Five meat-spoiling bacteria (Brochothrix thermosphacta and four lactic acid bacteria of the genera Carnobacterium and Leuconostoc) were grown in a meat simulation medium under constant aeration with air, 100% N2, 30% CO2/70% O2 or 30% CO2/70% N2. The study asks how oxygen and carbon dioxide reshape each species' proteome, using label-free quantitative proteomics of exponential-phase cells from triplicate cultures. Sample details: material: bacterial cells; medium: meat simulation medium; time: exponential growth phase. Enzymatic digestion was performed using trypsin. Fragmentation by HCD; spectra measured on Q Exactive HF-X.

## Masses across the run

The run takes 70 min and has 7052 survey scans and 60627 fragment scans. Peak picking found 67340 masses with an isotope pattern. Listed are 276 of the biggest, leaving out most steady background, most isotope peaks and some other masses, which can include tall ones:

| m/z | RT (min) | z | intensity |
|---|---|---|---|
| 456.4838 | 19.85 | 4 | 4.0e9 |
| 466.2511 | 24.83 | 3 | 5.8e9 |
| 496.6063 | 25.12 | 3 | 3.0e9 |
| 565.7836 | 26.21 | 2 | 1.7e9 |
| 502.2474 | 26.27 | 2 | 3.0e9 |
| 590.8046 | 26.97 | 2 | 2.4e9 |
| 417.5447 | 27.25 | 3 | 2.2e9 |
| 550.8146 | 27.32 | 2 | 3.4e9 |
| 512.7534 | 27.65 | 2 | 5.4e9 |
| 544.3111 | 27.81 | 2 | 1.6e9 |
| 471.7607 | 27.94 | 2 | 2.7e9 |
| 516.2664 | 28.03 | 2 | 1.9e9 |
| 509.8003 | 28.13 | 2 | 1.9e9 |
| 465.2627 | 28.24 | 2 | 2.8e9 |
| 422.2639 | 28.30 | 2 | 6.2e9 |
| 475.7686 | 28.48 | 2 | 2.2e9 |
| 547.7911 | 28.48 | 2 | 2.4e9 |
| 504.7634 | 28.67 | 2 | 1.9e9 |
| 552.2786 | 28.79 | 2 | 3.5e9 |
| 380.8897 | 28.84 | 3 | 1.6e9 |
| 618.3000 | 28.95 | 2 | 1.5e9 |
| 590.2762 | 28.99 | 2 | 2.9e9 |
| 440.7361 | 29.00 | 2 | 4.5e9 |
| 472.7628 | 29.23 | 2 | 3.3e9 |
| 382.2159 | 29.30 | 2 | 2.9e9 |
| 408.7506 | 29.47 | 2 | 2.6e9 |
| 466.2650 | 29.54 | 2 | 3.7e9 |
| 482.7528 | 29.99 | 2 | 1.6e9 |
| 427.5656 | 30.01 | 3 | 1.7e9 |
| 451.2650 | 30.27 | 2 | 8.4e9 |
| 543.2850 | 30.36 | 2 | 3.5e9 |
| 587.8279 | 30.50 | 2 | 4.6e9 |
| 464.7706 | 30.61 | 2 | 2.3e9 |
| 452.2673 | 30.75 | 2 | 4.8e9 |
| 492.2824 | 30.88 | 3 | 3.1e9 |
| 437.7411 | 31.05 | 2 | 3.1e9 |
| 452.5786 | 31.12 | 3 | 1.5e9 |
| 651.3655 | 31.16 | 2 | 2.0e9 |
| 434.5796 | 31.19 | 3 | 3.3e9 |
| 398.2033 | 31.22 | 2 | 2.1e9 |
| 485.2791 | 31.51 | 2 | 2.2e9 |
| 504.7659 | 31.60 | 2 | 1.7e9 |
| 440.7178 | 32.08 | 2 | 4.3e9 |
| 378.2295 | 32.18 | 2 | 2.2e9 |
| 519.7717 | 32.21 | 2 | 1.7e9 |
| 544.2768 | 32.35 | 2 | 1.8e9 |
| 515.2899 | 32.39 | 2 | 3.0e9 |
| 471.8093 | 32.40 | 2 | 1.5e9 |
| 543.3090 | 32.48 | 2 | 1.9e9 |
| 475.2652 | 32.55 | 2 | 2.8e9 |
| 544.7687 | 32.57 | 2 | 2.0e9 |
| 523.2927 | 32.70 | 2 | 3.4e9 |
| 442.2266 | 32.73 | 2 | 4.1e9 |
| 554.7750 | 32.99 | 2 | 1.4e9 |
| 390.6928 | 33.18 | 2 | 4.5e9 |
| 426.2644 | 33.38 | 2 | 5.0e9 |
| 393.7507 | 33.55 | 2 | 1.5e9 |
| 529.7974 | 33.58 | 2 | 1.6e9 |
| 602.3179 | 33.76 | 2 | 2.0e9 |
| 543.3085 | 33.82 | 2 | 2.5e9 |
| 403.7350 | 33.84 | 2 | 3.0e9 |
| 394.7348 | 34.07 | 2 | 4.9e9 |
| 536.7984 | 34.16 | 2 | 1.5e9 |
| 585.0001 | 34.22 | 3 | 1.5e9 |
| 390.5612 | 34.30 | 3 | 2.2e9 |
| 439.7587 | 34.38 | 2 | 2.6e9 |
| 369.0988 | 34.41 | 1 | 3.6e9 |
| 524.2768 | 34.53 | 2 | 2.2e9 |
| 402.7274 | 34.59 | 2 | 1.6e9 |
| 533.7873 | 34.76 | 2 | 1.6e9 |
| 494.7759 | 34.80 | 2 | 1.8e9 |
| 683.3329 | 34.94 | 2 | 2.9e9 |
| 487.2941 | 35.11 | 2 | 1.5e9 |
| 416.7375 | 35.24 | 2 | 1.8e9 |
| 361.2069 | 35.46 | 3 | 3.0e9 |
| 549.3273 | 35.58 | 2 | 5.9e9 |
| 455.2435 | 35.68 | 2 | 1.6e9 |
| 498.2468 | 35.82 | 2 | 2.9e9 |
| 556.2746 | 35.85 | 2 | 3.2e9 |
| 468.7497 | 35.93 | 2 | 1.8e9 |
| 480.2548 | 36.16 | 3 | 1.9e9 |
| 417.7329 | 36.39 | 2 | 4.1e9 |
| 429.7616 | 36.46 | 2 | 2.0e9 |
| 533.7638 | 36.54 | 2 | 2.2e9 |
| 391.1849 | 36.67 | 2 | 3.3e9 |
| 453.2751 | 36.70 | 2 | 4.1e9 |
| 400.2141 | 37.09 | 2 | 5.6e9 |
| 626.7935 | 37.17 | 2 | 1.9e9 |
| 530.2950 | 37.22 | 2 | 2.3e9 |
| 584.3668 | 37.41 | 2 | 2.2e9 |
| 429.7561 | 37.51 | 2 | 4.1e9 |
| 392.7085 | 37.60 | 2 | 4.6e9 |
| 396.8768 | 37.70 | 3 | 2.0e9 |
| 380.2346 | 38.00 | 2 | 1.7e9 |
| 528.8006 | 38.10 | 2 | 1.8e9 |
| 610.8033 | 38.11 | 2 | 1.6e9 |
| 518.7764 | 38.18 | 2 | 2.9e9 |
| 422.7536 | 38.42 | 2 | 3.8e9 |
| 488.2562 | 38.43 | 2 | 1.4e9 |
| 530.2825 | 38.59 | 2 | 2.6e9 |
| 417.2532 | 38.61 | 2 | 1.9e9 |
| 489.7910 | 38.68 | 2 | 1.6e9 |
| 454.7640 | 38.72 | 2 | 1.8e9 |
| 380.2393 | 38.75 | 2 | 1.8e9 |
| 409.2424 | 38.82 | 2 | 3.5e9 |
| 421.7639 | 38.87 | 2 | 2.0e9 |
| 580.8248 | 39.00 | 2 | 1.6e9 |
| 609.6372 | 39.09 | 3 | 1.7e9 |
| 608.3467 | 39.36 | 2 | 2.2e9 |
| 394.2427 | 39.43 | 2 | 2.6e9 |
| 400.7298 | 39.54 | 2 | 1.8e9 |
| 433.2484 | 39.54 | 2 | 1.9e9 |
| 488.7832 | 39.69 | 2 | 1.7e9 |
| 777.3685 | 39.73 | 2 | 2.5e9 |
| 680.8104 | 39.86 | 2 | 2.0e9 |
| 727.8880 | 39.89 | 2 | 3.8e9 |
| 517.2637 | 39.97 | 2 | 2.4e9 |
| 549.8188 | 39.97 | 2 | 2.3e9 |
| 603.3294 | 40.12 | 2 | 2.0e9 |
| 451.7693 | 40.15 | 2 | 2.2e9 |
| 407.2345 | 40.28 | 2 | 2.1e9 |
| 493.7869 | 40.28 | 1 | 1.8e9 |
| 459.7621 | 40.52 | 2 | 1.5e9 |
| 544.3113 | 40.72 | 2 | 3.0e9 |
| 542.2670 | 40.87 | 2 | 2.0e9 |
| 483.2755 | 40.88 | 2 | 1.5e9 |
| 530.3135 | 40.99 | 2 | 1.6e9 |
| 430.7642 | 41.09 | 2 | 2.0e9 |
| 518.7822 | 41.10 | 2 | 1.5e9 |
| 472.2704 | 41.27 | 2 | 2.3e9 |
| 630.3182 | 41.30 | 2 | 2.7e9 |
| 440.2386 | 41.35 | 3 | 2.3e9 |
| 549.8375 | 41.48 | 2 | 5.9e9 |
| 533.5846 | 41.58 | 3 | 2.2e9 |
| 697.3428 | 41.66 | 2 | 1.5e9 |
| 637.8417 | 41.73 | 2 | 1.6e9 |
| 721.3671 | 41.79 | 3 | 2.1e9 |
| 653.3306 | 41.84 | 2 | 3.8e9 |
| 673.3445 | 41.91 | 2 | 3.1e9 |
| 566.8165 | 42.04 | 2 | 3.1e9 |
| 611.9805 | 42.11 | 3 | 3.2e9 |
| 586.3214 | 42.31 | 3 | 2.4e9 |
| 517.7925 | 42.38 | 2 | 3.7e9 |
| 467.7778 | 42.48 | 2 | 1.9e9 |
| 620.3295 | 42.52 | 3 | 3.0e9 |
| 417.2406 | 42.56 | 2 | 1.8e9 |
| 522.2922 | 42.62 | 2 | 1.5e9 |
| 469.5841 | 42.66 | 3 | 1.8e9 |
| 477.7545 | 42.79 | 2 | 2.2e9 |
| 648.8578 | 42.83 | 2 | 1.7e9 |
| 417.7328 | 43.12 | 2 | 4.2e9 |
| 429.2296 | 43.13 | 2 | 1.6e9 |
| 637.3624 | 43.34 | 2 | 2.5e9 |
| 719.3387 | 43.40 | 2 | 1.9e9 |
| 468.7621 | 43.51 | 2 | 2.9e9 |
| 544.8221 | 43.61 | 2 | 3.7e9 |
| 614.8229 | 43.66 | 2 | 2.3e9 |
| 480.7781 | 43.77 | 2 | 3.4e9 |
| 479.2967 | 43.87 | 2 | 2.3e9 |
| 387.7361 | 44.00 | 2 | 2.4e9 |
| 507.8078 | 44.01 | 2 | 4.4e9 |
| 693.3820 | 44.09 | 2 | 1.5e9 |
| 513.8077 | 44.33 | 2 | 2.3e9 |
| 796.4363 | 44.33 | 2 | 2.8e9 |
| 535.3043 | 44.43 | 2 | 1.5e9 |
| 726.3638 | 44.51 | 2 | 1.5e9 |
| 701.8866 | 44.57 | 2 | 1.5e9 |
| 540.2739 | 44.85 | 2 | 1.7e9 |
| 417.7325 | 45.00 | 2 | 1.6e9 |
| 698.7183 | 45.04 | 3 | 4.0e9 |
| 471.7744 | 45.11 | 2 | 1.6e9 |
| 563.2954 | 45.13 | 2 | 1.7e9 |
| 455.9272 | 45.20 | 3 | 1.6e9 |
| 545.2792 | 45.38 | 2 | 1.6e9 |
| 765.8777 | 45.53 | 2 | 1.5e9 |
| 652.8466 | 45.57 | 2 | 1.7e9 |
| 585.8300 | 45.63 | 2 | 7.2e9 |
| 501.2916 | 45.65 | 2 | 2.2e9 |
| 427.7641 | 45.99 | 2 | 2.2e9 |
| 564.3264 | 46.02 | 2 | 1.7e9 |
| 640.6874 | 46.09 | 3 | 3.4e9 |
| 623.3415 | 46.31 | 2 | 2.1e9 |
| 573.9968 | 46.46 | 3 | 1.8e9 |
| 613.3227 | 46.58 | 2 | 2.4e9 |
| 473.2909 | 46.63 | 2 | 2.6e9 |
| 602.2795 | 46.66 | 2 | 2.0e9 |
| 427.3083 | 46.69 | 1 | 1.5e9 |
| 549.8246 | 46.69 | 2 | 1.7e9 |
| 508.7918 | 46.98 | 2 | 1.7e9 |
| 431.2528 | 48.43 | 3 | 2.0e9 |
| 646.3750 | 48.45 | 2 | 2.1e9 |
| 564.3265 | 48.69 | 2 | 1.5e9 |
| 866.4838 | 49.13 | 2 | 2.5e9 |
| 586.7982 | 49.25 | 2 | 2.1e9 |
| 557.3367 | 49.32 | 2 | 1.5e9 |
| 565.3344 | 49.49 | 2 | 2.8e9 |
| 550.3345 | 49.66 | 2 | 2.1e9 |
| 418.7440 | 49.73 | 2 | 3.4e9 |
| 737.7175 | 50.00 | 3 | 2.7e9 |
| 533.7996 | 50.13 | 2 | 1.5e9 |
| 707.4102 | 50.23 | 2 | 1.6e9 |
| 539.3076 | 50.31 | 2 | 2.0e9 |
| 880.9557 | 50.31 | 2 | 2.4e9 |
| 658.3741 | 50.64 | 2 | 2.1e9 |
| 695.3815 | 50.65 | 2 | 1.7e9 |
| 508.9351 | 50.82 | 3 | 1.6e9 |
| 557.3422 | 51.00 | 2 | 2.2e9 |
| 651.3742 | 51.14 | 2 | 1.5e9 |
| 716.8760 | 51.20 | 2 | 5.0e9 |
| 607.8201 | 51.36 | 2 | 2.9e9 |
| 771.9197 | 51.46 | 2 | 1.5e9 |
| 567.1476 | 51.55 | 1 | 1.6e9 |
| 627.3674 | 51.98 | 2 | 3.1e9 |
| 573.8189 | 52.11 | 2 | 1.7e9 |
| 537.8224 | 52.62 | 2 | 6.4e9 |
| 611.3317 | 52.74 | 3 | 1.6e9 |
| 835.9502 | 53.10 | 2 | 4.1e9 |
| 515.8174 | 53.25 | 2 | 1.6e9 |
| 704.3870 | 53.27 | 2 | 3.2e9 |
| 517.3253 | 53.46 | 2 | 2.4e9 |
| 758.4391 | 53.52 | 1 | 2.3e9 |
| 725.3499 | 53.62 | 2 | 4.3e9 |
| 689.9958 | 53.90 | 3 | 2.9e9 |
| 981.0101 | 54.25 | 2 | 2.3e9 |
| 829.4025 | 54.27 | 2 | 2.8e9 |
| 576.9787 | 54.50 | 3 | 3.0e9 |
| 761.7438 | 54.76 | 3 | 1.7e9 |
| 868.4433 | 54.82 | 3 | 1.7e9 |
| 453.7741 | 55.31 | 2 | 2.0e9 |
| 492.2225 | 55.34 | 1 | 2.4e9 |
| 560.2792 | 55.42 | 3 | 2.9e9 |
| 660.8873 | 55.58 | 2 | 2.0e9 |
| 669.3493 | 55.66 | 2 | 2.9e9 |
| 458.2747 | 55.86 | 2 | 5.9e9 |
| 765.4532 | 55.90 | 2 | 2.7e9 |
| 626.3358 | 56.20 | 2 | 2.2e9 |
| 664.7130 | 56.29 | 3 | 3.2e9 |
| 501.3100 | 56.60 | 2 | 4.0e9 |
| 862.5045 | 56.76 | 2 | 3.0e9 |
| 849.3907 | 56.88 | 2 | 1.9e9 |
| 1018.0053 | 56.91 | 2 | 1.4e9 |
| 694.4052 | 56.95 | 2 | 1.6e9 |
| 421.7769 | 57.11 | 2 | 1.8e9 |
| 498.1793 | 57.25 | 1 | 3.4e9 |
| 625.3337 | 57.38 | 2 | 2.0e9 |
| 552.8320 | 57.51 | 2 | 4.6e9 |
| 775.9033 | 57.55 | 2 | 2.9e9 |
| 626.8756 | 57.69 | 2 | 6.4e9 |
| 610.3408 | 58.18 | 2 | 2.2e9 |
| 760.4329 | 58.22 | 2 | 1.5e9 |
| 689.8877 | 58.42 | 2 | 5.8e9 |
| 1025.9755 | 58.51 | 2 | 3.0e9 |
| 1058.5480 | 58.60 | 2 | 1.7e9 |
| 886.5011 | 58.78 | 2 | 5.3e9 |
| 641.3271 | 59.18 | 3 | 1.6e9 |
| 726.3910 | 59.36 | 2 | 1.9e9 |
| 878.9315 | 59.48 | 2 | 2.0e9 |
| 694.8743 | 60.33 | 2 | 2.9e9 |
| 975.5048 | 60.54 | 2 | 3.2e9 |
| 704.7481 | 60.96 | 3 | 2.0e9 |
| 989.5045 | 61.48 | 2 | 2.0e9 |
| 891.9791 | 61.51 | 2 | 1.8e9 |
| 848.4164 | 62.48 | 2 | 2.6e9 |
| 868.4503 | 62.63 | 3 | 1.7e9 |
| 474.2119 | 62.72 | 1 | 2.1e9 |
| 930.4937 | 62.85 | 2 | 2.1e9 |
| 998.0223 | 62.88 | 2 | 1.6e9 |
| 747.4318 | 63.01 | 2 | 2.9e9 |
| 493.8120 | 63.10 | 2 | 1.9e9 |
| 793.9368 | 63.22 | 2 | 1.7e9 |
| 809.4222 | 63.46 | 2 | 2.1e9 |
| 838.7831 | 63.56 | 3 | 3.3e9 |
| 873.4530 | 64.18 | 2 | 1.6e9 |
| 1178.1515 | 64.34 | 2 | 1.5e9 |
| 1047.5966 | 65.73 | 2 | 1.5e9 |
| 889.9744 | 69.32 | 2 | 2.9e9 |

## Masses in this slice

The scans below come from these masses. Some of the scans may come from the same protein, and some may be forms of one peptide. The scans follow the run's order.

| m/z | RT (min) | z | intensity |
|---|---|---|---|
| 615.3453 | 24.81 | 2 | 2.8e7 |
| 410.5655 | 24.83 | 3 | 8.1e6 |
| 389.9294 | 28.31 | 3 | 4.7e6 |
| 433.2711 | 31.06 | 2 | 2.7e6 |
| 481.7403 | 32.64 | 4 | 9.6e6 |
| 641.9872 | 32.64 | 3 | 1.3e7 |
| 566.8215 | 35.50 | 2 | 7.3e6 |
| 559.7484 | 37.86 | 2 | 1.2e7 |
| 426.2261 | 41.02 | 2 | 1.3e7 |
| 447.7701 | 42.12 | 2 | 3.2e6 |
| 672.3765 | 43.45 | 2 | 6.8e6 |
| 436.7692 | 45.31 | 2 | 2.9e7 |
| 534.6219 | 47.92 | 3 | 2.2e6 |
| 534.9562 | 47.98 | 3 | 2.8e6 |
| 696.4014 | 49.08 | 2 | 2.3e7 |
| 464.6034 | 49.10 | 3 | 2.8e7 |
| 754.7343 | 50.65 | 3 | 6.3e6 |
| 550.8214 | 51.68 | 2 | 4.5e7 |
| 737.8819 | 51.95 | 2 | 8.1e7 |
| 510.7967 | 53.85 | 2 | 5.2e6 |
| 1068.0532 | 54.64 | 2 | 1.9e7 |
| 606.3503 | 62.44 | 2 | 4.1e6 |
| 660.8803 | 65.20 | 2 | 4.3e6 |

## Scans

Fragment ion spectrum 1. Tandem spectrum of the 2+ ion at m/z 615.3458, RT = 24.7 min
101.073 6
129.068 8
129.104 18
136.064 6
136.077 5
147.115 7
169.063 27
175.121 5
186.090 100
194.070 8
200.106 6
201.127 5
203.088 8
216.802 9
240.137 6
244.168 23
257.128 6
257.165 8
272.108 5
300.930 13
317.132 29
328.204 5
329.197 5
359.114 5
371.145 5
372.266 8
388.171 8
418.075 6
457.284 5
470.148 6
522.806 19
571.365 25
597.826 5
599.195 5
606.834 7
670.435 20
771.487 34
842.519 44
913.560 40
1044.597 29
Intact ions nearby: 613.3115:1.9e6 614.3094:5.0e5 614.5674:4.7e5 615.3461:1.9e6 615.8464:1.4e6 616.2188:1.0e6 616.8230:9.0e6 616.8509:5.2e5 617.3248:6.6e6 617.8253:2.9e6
Interpretation: GQMAATVAQKPK [near certain]
Source protein: D-ribose ABC transporter substrate-binding protein (KII88_04190, A0AB35FZ68)
Fragment annotation: [(101.07, "imm(Q)"), (129.10, "y1-H2O"), (147.12, "y1"), (169.06, "b2-NH3"), (186.09, "b2"), (200.11, "internal AQ"), (201.13, "internal TV"), (203.09, "internal MA"), (244.17, "y2"), (257.17, "internal QK"), (317.13, "b3"), (328.20, "internal AQK"), (371.15, "b4-NH3"), (372.27, "y3"), (388.17, "b4"), (457.28, "y9²⁺"), (522.81, "y10²⁺"), (571.37, "y5"), (606.83, "precursor-NH3²⁺"), (670.44, "y6"), (771.49, "y7"), (842.52, "y8"), (913.56, "y9"), (1044.60, "y10")]

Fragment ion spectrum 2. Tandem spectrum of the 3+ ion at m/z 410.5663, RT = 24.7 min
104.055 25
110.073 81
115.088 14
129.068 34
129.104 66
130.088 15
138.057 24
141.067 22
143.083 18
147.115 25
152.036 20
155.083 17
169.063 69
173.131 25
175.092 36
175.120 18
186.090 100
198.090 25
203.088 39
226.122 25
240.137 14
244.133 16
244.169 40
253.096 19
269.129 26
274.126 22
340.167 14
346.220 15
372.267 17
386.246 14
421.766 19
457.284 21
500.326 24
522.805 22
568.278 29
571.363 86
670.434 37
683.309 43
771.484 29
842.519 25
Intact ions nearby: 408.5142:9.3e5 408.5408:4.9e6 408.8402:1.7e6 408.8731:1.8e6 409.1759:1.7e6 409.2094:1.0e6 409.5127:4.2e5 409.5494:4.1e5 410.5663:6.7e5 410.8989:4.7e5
Same neutral mass as scan 1, at another charge and at about the same time. Recurring here: that scan's y2, y3, y5, y6, y7, y8, y9²⁺ and y10²⁺.
Interpretation: GQMAATVAQKPK [near certain]
Source protein: D-ribose ABC transporter substrate-binding protein (KII88_04190, A0AB35FZ68)
Fragment annotation: [(104.06, "imm(M)"), (115.09, "internal AA-CO"), (129.10, "y1-H2O"), (130.09, "y1-NH3"), (143.08, "internal AA"), (147.12, "y1"), (169.06, "b2-NH3"), (175.09, "internal MA-CO"), (186.09, "b2"), (203.09, "internal MA"), (226.12, "internal AAT-H2O"), (244.13, "internal AAT"), (244.17, "y2"), (274.13, "internal MAA"), (372.27, "y3"), (386.25, "y7²⁺"), (421.77, "y8²⁺"), (457.28, "y9²⁺"), (500.33, "y4"), (522.81, "y10²⁺"), (571.36, "y5"), (670.43, "y6"), (771.48, "y7"), (842.52, "y8")]

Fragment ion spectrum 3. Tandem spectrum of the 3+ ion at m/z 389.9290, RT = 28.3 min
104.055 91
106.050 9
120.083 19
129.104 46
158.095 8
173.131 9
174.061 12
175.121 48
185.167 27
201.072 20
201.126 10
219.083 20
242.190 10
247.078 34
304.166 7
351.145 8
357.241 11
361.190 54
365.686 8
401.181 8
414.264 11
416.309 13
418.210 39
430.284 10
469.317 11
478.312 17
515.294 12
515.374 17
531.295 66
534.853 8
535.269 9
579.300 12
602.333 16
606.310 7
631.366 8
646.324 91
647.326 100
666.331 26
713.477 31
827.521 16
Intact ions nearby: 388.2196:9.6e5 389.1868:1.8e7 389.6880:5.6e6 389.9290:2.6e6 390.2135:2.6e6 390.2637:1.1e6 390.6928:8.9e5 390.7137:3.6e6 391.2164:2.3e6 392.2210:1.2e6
Interpretation: VLKNPTVLKR [near certain]
Source protein: DUF956 family protein (KII88_09055, A0AB35G1U3)
Fragment annotation: [(158.10, "y1-NH3"), (175.12, "y1"), (185.17, "a2"), (357.24, "y6²⁺"), (414.26, "y7²⁺"), (478.31, "y8²⁺"), (515.37, "y4"), (534.85, "y9²⁺"), (713.48, "y6"), (827.52, "y7")]

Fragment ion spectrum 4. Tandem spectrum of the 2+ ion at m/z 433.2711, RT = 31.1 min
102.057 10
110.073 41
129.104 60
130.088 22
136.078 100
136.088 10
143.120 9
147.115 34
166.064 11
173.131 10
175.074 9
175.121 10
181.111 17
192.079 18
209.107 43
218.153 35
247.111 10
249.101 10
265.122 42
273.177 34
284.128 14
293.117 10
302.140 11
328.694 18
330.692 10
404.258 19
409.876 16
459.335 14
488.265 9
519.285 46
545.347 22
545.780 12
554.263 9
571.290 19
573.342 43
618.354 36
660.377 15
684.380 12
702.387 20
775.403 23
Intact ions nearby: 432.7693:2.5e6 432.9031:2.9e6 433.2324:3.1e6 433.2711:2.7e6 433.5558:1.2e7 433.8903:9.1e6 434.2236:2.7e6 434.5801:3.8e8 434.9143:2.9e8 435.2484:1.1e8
Interpretation: EYIALKK as its M+1 isotope [long shot]; HAPTLKAK [long shot]
The fragments do not clearly separate these candidates.
Source protein: L-arabinose isomerase (araA, A0AB35G1H1), if the peptide is right
Fragment annotation for the leading candidate: [(102.06, "a1"), (129.10, "y1-H2O"), (130.09, "y1-NH3"), (136.08, "imm(Y)"), (147.12, "y1"), (265.12, "a2"), (293.12, "b2"), (459.34, "y4")]

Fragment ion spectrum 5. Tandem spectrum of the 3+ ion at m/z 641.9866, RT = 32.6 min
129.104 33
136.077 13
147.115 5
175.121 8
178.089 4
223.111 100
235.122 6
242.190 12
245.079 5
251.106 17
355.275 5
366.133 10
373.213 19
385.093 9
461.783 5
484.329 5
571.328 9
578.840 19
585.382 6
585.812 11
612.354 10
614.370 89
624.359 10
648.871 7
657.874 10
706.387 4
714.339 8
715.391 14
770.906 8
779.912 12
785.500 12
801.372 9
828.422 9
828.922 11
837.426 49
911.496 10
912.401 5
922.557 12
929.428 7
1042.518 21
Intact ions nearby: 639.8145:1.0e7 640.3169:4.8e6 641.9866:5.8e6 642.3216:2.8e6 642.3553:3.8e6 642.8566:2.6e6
Interpretation: SYDEDGTPHHTVTPIVR [near certain]
Source protein: Galactose-1-phosphate uridylyltransferase (galT, A0ABS7V252)
Fragment annotation: [(136.08, "imm(Y)"), (175.12, "y1"), (223.11, "a2"), (235.12, "internal PH"), (245.08, "internal DE"), (251.11, "b2"), (366.13, "b3"), (461.78, "y8²⁺"), (484.33, "y4"), (578.84, "y10²⁺"), (585.38, "y5"), (648.87, "y12-H2O²⁺"), (657.87, "y12²⁺"), (706.39, "y13-H2O²⁺"), (715.39, "y13²⁺"), (770.91, "y14-H2O²⁺"), (779.91, "y14²⁺"), (785.50, "y7"), (828.42, "y15-H2O²⁺"), (828.92, "y15-H2O²⁺ 13C"), (837.43, "y15²⁺"), (922.56, "y8")]
Probably co-isolated: IKIQSPEDPEK, 2+, precursor 642.35. Ions: y1 147.12, b2 242.19, b3 355.28, y3 373.21, y6 714.34, y7 801.37, b8 911.50, y8 929.43, y9 1042.52

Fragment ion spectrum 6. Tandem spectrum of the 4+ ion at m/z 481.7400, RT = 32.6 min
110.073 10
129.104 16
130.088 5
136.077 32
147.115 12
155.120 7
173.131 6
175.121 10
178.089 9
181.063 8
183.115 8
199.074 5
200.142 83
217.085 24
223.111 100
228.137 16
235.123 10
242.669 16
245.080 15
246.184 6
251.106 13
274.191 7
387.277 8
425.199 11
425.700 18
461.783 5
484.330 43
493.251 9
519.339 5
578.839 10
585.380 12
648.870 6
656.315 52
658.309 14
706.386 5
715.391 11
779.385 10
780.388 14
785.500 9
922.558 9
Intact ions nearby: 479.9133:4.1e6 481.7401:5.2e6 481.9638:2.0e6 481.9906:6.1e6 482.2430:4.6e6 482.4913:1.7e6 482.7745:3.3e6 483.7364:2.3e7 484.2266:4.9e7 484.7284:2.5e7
Same neutral mass as scan 5, in a different charge state and at about the same time. The peaks in common include that scan's y1, y4, y5, y7, y8, y8²⁺, y10²⁺ and y13²⁺.
Interpretation: SYDEDGTPHHTVTPIVR [near certain]
Source protein: Galactose-1-phosphate uridylyltransferase (galT, A0ABS7V252)
Fragment annotation: [(110.07, "imm(H)"), (136.08, "imm(Y)"), (175.12, "y1"), (217.09, "internal DE-CO"), (223.11, "a2"), (235.12, "internal PH"), (242.67, "y4²⁺"), (245.08, "internal DE"), (251.11, "b2"), (274.19, "y2"), (387.28, "y3"), (461.78, "y8²⁺"), (484.33, "y4"), (578.84, "y10²⁺"), (585.38, "y5"), (648.87, "y12-H2O²⁺"), (706.39, "y13-H2O²⁺"), (715.39, "y13²⁺"), (785.50, "y7"), (922.56, "y8")]

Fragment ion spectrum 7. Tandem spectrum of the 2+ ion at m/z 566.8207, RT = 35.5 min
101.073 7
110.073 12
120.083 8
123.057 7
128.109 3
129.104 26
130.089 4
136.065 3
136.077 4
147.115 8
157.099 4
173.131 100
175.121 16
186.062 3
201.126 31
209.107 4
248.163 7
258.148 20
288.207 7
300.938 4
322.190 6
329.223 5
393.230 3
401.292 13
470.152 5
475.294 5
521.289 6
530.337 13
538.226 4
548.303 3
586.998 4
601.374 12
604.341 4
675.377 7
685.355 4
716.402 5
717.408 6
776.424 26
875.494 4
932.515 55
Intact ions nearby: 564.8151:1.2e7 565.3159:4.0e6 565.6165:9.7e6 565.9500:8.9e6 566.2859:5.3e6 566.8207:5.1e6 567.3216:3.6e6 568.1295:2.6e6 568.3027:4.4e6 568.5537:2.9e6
Interpretation: TVGVTAENITK [near certain]
Source protein: L-arabinose isomerase (araA, A0AB35G1H1)
Fragment annotation: [(129.10, "y1-H2O"), (130.09, "y1-NH3"), (147.12, "y1"), (157.10, "internal VG"), (173.13, "a2"), (201.13, "b2"), (248.16, "y2"), (258.15, "b3"), (475.29, "y4"), (604.34, "y5"), (675.38, "y6"), (776.42, "y7"), (875.49, "y8"), (932.52, "y9")]

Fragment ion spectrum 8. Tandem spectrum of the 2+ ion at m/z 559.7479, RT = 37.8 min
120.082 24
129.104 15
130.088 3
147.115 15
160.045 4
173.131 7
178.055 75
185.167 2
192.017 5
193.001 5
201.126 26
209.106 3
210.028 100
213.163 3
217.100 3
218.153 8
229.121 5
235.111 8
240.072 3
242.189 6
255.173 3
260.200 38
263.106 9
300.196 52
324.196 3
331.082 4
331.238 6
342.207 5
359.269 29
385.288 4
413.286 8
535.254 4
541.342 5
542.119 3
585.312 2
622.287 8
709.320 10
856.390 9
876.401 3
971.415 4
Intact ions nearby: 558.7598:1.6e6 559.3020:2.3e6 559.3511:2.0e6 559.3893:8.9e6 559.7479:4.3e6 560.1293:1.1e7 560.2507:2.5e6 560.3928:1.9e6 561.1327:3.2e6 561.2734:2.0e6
Interpretation: FDFSSSESGR [very likely]
Source protein: DUF956 family protein (KII88_09055, A0AB35G1U3)
Fragment annotation: [(120.08, "imm(F)"), (235.11, "a2"), (263.11, "b2"), (535.25, "y5"), (622.29, "y6"), (709.32, "y7"), (856.39, "y8"), (971.42, "y9")]

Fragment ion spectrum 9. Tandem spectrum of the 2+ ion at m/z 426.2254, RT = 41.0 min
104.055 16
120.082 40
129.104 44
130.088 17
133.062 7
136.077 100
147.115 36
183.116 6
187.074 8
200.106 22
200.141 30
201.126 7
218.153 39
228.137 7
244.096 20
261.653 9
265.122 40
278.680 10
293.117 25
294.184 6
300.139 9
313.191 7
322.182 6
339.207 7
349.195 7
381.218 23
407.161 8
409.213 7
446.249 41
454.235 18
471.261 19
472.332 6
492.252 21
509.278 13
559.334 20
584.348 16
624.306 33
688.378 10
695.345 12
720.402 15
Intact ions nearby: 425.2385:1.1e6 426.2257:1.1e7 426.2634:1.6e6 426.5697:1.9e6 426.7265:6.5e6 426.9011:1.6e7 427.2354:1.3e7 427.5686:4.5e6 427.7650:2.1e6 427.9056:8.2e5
Interpretation: YELPMAK [near certain]
Source protein: Galactose-1-phosphate uridylyltransferase (galT, A0ABS7V252)
Fragment annotation: [(104.06, "imm(M)"), (129.10, "y1-H2O"), (130.09, "y1-NH3"), (136.08, "imm(Y)"), (147.12, "y1"), (200.14, "y2-H2O"), (201.13, "y2-NH3"), (218.15, "y2"), (265.12, "a2"), (293.12, "b2"), (300.14, "internal PMA"), (349.20, "y3"), (446.25, "y4"), (559.33, "y5"), (688.38, "y6")]
Probably co-isolated: NLKDIADQYAK, 3+, precursor 426.90. Ions: b2 228.14, y3 381.22, b4 471.26, y4 509.28, b5 584.35, y5 624.31, y6 695.35

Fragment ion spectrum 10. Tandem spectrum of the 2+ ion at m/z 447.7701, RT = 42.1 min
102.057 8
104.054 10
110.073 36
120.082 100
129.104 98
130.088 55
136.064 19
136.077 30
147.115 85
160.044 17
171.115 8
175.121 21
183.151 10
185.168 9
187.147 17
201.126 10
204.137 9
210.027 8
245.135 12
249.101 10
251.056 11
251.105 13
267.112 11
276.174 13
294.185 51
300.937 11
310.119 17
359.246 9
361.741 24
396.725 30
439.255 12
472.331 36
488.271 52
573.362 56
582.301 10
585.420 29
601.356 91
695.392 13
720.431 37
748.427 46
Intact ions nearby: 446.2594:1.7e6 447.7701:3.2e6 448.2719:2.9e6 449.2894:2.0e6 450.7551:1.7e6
Interpretation: RLSMIFK [toss-up]; RMSIIFK [long shot]
The fragments do not clearly separate these candidates.
Source protein: DUF956 family protein (KII88_09055, A0AB35G1U3), if the peptide is right
Fragment annotation for the leading candidate: [(104.05, "imm(M)"), (120.08, "imm(F)"), (129.10, "y1-H2O"), (130.09, "y1-NH3"), (147.12, "y1"), (201.13, "internal LS"), (245.14, "internal MI"), (276.17, "y2-H2O"), (294.19, "y2"), (439.26, "precursor-NH3²⁺"), (488.27, "b4"), (573.36, "a5"), (601.36, "b5"), (720.43, "a6"), (748.43, "b6")]

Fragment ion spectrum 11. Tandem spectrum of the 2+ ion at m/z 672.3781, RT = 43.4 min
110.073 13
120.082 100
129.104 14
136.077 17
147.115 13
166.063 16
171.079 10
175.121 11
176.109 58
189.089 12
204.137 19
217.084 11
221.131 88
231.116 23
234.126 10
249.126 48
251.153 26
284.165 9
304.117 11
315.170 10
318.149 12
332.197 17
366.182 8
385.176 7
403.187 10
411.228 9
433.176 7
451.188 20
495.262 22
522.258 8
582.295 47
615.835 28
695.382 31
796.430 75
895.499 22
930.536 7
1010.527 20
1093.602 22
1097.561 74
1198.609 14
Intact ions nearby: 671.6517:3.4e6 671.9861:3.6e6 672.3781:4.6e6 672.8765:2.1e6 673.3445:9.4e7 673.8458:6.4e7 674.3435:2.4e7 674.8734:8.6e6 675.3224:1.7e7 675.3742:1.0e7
Interpretation: unassigned

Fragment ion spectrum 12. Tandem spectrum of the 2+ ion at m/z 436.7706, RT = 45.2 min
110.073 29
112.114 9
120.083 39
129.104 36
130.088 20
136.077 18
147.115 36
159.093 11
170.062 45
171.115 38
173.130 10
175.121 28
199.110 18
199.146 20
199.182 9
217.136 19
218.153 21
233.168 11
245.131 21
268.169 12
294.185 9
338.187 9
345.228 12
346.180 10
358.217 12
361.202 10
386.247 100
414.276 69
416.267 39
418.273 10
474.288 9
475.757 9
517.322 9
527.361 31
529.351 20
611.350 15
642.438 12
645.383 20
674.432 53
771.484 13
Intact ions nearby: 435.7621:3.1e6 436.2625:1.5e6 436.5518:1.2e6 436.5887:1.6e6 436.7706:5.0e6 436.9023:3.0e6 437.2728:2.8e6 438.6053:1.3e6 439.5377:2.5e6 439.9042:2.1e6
Interpretation: TPFLPVAK [near certain]
Source protein: L-arabinose isomerase (araA, A0AB35G1H1)
Fragment annotation: [(120.08, "imm(F)"), (129.10, "y1-H2O"), (130.09, "y1-NH3"), (147.12, "y1"), (171.12, "a2"), (199.11, "b2"), (217.14, "internal PF-CO"), (218.15, "y2"), (245.13, "internal PF"), (268.17, "internal PVA"), (346.18, "b3"), (358.22, "internal PFL"), (386.25, "y7²⁺"), (414.28, "y4"), (527.36, "y5"), (674.43, "y6"), (771.48, "y7")]

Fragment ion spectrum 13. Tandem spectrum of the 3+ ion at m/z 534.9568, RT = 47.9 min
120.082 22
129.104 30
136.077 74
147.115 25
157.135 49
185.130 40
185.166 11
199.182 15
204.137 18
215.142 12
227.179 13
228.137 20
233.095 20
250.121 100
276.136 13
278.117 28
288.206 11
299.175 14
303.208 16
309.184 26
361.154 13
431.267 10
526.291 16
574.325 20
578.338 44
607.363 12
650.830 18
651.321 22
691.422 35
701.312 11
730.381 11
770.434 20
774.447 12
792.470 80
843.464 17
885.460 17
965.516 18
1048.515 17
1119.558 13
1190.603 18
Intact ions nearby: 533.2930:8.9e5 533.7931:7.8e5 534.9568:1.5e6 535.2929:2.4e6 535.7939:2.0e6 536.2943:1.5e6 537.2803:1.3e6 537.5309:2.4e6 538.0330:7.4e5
Interpretation: LAVQAAYDYFQGKK as its M+1 isotope [near certain]
Source protein: D-ribose ABC transporter substrate-binding protein (KII88_04190, A0AB35FZ68)
Fragment annotation: [(120.08, "imm(F)"), (129.10, "y1-H2O"), (136.08, "imm(Y)"), (147.12, "y1"), (157.14, "a2"), (185.13, "b2"), (299.18, "internal AVQ"), (607.36, "y5"), (650.83, "y11-H2O²⁺"), (651.32, "y11-NH3²⁺"), (770.43, "y6"), (885.46, "y7"), (1048.52, "y8"), (1119.56, "y9"), (1190.60, "y10")]

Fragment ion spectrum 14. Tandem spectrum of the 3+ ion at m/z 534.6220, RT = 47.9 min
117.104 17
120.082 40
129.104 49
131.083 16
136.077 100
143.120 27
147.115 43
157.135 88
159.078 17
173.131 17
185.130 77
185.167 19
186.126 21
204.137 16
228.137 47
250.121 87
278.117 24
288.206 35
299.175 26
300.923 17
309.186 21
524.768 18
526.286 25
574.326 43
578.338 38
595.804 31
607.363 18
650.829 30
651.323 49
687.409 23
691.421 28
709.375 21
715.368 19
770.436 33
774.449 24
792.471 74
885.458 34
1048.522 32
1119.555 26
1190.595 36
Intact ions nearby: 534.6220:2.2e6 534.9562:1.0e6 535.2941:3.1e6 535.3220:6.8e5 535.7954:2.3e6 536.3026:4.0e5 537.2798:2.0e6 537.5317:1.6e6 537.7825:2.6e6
Interpretation: LAVQAAYDYFQGKK [near certain]
Source protein: D-ribose ABC transporter substrate-binding protein (KII88_04190, A0AB35FZ68)
Fragment annotation: [(120.08, "imm(F)"), (129.10, "y1-H2O"), (136.08, "imm(Y)"), (147.12, "y1"), (157.14, "a2"), (185.13, "b2"), (186.13, "internal GK"), (228.14, "internal VQ"), (299.18, "internal AVQ"), (524.77, "y8²⁺"), (595.80, "y10²⁺"), (607.36, "y5"), (650.83, "y11-H2O²⁺"), (651.32, "y11-NH3²⁺"), (709.38, "y12²⁺"), (770.44, "y6"), (885.46, "y7"), (1048.52, "y8"), (1119.56, "y9"), (1190.60, "y10")]

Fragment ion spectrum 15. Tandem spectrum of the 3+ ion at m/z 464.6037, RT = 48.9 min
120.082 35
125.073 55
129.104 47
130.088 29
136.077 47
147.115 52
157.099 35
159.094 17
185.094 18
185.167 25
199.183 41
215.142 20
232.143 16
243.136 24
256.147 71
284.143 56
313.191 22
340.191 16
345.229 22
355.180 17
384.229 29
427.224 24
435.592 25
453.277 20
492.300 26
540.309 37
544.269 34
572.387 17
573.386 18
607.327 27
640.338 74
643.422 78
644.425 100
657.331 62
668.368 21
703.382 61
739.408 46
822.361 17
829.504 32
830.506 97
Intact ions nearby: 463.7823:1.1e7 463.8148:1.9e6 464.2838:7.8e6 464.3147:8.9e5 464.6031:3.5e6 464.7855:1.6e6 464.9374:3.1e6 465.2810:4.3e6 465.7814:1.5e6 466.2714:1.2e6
Interpretation: SPLELIVSDKYK [near certain]
Source protein: D-ribose ABC transporter substrate-binding protein (KII88_04190, A0AB35FZ68)
Fragment annotation: [(129.10, "y1-H2O"), (130.09, "y1-NH3"), (136.08, "imm(Y)"), (147.12, "y1"), (157.10, "a2"), (185.09, "b2"), (340.19, "internal PLE"), (427.22, "b4"), (435.59, "y11³⁺"), (453.28, "internal PLEL"), (540.31, "b5"), (640.34, "y5"), (739.41, "y6")]

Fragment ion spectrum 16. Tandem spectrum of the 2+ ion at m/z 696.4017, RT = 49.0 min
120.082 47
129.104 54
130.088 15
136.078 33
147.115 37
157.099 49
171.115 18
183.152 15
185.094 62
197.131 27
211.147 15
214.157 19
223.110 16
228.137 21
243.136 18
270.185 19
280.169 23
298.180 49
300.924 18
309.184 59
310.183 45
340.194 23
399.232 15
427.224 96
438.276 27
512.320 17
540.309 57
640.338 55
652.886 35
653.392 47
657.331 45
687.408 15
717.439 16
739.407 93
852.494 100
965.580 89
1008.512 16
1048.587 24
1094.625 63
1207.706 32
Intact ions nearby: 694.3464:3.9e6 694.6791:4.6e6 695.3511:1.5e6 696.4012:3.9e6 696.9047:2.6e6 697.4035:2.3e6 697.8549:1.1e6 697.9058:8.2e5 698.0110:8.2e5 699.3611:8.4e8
The same neutral mass as scan 15, at another charge and at about the same time. Shared peaks include that scan's b2, b4, b5, y1, y5 and y6.
Interpretation: SPLELIVSDKYK [near certain]
Source protein: D-ribose ABC transporter substrate-binding protein (KII88_04190, A0AB35FZ68)
Fragment annotation: [(129.10, "y1-H2O"), (130.09, "y1-NH3"), (136.08, "imm(Y)"), (147.12, "y1"), (157.10, "a2"), (183.15, "internal PL-CO"), (185.09, "b2"), (211.15, "internal PL"), (243.14, "internal LE"), (270.19, "a3"), (280.17, "b3-H2O"), (298.18, "b3"), (310.18, "y2"), (340.19, "internal PLE"), (427.22, "b4"), (438.28, "y3"), (540.31, "b5"), (640.34, "y5"), (652.89, "y11²⁺"), (653.39, "b6"), (739.41, "y6"), (852.49, "y7"), (965.58, "y8"), (1094.63, "y9"), (1207.71, "y10")]

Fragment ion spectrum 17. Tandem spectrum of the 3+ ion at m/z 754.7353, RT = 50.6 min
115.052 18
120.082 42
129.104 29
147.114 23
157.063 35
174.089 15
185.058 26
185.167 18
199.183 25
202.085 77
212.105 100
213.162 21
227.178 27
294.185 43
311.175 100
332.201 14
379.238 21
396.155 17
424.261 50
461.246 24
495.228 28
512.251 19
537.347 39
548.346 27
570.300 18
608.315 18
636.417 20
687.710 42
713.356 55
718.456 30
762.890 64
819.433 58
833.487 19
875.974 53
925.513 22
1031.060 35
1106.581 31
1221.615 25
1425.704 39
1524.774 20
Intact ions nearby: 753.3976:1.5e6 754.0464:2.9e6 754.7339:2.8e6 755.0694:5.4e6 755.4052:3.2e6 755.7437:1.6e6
Interpretation: SNPNVIIVGFDGSEDGISSVKK [near certain]
Source protein: D-ribose ABC transporter substrate-binding protein (KII88_04190, A0AB35FZ68)
Fragment annotation: [(120.08, "imm(F)"), (129.10, "y1-H2O"), (147.11, "y1"), (174.09, "a2"), (185.06, "b2-NH3"), (185.17, "internal VI-CO"), (199.18, "internal II-CO"), (202.09, "b2"), (212.11, "internal NP"), (213.16, "internal VI"), (227.18, "internal II"), (311.18, "internal PNV"), (396.16, "b4-NH3"), (424.26, "internal PNVI"), (495.23, "b5-NH3"), (512.25, "b5"), (537.35, "internal PNVII"), (548.35, "y5"), (608.32, "b6-NH3"), (636.42, "internal PNVIIV"), (687.71, "y20³⁺"), (713.36, "y14²⁺"), (718.46, "y7"), (762.89, "y15²⁺"), (819.43, "y16²⁺"), (833.49, "y8"), (875.97, "y17²⁺"), (925.51, "y18²⁺"), (1031.06, "y20²⁺"), (1106.58, "y11"), (1221.62, "y12"), (1425.70, "y14"), (1524.77, "y15")]

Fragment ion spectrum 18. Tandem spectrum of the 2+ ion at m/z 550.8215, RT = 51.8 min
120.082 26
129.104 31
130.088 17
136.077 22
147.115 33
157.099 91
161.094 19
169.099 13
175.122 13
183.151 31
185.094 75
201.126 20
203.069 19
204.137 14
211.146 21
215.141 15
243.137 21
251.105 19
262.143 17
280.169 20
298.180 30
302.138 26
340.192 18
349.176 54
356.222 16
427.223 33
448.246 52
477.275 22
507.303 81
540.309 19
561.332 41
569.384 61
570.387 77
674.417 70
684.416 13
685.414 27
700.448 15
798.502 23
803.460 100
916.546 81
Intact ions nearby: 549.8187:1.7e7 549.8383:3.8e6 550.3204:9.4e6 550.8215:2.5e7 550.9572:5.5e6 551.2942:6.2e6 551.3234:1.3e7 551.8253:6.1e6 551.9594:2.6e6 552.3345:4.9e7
Relative to scan 16, the neutral mass is about 291.16 Da lighter. The peaks in common include scan 16's b2, b3, b4, b5 and y1. Shifted by that mass: scan 16's y5 to 349.18 (y3 here), y6 to 448.25 (y4 here), y7 to 561.33 (y5 here), y8 to 674.42 (y6 here), y9 to 803.46 (y7 here).
Interpretation: SPLELIVSDK [near certain]
Source protein: D-ribose ABC transporter substrate-binding protein (KII88_04190, A0AB35FZ68)
Fragment annotation: [(129.10, "y1-H2O"), (130.09, "y1-NH3"), (147.12, "y1"), (157.10, "a2"), (183.15, "internal PL-CO"), (185.09, "b2"), (203.07, "internal SD"), (211.15, "internal PL"), (215.14, "internal LE-CO"), (243.14, "internal LE"), (262.14, "y2"), (280.17, "b3-H2O"), (298.18, "b3"), (302.14, "internal VSD"), (340.19, "internal PLE"), (349.18, "y3"), (356.22, "internal LEL"), (427.22, "b4"), (448.25, "y4"), (507.30, "y9²⁺"), (540.31, "b5"), (561.33, "y5"), (674.42, "y6"), (803.46, "y7"), (916.55, "y8")]

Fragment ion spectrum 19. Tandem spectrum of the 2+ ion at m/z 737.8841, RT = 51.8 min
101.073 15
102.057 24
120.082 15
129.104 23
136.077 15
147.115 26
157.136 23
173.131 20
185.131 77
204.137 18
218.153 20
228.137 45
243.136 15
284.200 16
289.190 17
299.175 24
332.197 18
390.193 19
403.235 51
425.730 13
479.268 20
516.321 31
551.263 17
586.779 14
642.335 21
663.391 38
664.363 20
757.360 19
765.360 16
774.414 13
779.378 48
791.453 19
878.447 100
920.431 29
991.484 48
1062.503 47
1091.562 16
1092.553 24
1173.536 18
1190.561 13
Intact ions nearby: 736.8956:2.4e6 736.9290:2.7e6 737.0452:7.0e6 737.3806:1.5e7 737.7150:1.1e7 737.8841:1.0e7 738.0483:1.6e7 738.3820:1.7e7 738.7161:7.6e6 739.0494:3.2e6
Interpretation: LAVQAAYDYFQGK as its M+1 isotope [near certain]
Source protein: D-ribose ABC transporter substrate-binding protein (KII88_04190, A0AB35FZ68)
Fragment annotation: [(101.07, "imm(Q)"), (120.08, "imm(F)"), (129.10, "y1-H2O"), (136.08, "imm(Y)"), (147.12, "y1"), (157.14, "a2"), (185.13, "b2"), (204.14, "y2"), (284.20, "b3"), (299.18, "internal AVQ"), (332.20, "y3"), (479.27, "y4"), (586.78, "y10-H2O²⁺"), (642.34, "y5"), (757.36, "y6"), (920.43, "y7"), (1062.50, "y9"), (1173.54, "y10-NH3"), (1190.56, "y10")]

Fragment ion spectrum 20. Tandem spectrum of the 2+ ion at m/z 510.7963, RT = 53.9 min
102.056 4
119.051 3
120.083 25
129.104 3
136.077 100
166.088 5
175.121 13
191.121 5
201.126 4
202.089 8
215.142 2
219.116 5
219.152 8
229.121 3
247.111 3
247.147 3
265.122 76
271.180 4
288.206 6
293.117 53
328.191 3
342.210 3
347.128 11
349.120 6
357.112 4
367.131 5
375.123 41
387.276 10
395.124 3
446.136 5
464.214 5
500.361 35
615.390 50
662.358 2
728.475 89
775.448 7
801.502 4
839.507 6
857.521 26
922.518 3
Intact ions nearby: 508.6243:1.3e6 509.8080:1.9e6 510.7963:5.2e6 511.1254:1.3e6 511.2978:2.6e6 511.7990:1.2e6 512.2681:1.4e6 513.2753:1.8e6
Interpretation: YEIDLVLR [near certain]
Source protein: Galactose-1-phosphate uridylyltransferase (galT, A0ABS7V252)
Fragment annotation: [(102.06, "imm(E)"), (136.08, "imm(Y)"), (175.12, "y1"), (201.13, "internal ID-CO"), (229.12, "internal ID"), (265.12, "a2"), (271.18, "y2-NH3"), (288.21, "y2"), (293.12, "b2"), (328.19, "internal DLV"), (387.28, "y3"), (500.36, "y4"), (615.39, "y5"), (728.48, "y6"), (839.51, "y7-H2O"), (857.52, "y7")]

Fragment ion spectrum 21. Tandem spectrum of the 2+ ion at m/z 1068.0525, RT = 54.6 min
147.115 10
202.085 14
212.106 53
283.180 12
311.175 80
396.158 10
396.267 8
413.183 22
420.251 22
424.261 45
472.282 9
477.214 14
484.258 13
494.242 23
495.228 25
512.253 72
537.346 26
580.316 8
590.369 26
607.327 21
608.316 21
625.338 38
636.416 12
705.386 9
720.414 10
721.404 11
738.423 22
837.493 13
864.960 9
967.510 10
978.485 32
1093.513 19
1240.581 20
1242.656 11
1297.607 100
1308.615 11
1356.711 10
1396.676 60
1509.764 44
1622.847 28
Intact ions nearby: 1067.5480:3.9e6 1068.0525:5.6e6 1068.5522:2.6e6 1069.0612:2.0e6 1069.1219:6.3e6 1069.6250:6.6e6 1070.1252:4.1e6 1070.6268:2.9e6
Interpretation: SNPNVIIVGFDGSEDGISSVK as its M+1 isotope [near certain]
Source protein: D-ribose ABC transporter substrate-binding protein (KII88_04190, A0AB35FZ68)
Fragment annotation: [(147.12, "y1"), (202.09, "b2"), (212.11, "internal NP"), (311.18, "internal PNV"), (396.16, "b4-NH3"), (413.18, "b4"), (420.25, "y4"), (424.26, "internal PNVI"), (484.26, "a5"), (494.24, "b5-H2O"), (495.23, "b5-NH3"), (512.25, "b5"), (537.35, "internal PNVII"), (607.33, "b6-H2O"), (608.32, "b6-NH3"), (625.34, "b6"), (636.42, "internal PNVIIV"), (705.39, "y7"), (720.41, "b7-H2O"), (738.42, "b7"), (837.49, "b8"), (978.49, "y10"), (1093.51, "y11"), (1240.58, "y12"), (1297.61, "y13"), (1396.68, "y14"), (1509.76, "y15"), (1622.85, "y16")]

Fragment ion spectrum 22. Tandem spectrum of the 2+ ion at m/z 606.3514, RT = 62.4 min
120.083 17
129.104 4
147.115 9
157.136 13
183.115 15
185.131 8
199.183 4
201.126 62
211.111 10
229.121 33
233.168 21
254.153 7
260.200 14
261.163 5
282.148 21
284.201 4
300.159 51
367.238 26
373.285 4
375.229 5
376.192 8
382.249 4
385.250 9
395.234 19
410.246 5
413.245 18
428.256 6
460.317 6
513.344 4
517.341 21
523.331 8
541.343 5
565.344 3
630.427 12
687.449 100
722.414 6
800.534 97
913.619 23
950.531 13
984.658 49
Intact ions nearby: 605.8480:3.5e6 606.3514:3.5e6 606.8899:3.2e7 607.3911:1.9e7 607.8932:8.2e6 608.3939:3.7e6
Interpretation: LFDLTFVDIK as its M+1 isotope [very likely]
Source protein: L-arabinose isomerase (araA, A0AB35G1H1)
Fragment annotation: [(120.08, "imm(F)"), (129.10, "y1-H2O"), (147.12, "y1"), (233.17, "a2"), (260.20, "y2"), (261.16, "b2"), (375.23, "y3"), (376.19, "b3"), (722.41, "y6"), (950.53, "y8")]

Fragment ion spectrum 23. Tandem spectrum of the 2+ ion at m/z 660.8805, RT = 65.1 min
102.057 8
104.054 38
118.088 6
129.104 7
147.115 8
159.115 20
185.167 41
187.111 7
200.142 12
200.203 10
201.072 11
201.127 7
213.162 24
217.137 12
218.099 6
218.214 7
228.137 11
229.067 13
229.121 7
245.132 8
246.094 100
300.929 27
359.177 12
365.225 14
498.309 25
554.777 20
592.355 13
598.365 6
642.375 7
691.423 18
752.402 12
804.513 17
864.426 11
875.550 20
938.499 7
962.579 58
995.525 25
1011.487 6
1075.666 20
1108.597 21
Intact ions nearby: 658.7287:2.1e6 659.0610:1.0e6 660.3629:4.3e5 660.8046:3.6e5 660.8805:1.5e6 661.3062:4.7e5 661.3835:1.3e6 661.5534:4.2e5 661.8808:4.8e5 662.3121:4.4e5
Interpretation: MNISALVNIFAK [near certain]
Source protein: Galactose-1-phosphate uridylyltransferase (galT, A0ABS7V252)
Fragment annotation: [(104.05, "imm(M)"), (129.10, "y1-H2O"), (147.12, "y1"), (185.17, "internal LV-CO"), (200.14, "y2-H2O"), (201.13, "y2-NH3"), (213.16, "internal LV"), (218.10, "a2"), (228.14, "internal NI"), (229.07, "b2-NH3"), (246.09, "b2"), (359.18, "b3"), (365.23, "y3"), (592.36, "y5"), (691.42, "y6"), (804.51, "y7"), (875.55, "y8"), (962.58, "y9"), (1075.67, "y10")]

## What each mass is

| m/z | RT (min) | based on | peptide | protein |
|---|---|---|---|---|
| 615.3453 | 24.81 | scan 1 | GQMAATVAQKPK | D-ribose ABC transporter substrate-binding protein (A0AB35FZ68) |
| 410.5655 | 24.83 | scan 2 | GQMAATVAQKPK | D-ribose ABC transporter substrate-binding protein (A0AB35FZ68) |
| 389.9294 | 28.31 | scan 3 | VLKNPTVLKR | DUF956 family protein (A0AB35G1U3) |
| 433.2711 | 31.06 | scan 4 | EYIALKK as its M+1 isotope (only a guess) | araA, if the peptide is right |
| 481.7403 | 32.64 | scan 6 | SYDEDGTPHHTVTPIVR | galT |
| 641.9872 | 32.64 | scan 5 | SYDEDGTPHHTVTPIVR | galT |
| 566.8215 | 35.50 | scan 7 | TVGVTAENITK | araA |
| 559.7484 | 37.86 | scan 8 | FDFSSSESGR | DUF956 family protein (A0AB35G1U3) |
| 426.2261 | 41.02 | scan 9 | YELPMAK | galT |
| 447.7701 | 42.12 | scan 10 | RLSMIFK (only a guess) | DUF956 family protein (A0AB35G1U3), if the peptide is right |
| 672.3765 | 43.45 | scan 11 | unassigned | - |
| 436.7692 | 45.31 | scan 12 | TPFLPVAK | araA |
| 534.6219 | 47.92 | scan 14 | LAVQAAYDYFQGKK | D-ribose ABC transporter substrate-binding protein (A0AB35FZ68) |
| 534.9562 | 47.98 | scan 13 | LAVQAAYDYFQGKK as its M+1 isotope | D-ribose ABC transporter substrate-binding protein (A0AB35FZ68) |
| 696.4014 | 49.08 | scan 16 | SPLELIVSDKYK | D-ribose ABC transporter substrate-binding protein (A0AB35FZ68) |
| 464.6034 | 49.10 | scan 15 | SPLELIVSDKYK | D-ribose ABC transporter substrate-binding protein (A0AB35FZ68) |
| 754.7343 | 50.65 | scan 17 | SNPNVIIVGFDGSEDGISSVKK | D-ribose ABC transporter substrate-binding protein (A0AB35FZ68) |
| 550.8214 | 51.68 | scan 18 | SPLELIVSDK | D-ribose ABC transporter substrate-binding protein (A0AB35FZ68) |
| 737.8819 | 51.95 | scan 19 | LAVQAAYDYFQGK as its M+1 isotope | D-ribose ABC transporter substrate-binding protein (A0AB35FZ68) |
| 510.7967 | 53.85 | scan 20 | YEIDLVLR | galT |
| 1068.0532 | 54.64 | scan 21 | SNPNVIIVGFDGSEDGISSVK as its M+1 isotope | D-ribose ABC transporter substrate-binding protein (A0AB35FZ68) |
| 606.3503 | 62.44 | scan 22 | LFDLTFVDIK as its M+1 isotope | araA |
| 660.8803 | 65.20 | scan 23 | MNISALVNIFAK | galT |

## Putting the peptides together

- Scans 1, 2, 13, 14, 15, 16, 17, 18, 19 and 21: 7 peptides of D-ribose ABC transporter substrate-binding protein (KII88_04190, A0AB35FZ68). These scans cover residues 249-282, 287-300 and 307-318 of its 318 residues.
- Scans 3 and 8: 2 peptides of DUF956 family protein (KII88_09055, A0AB35G1U3). These scans cover residues 80-89 and 103-112 of its 125 residues. Scan 10 may belong here too.
- Scans 5, 6, 9, 20 and 23: 4 peptides of Galactose-1-phosphate uridylyltransferase (galT, A0ABS7V252). These scans cover residues 1-12, 284-290, 350-366 and 372-379 of its 501 residues.
- Scans 7, 12 and 22: 3 peptides of L-arabinose isomerase (araA, A0AB35G1H1). These scans cover residues 52-62, 416-423 and 465-474 of its 474 residues. Scan 4 may belong here too.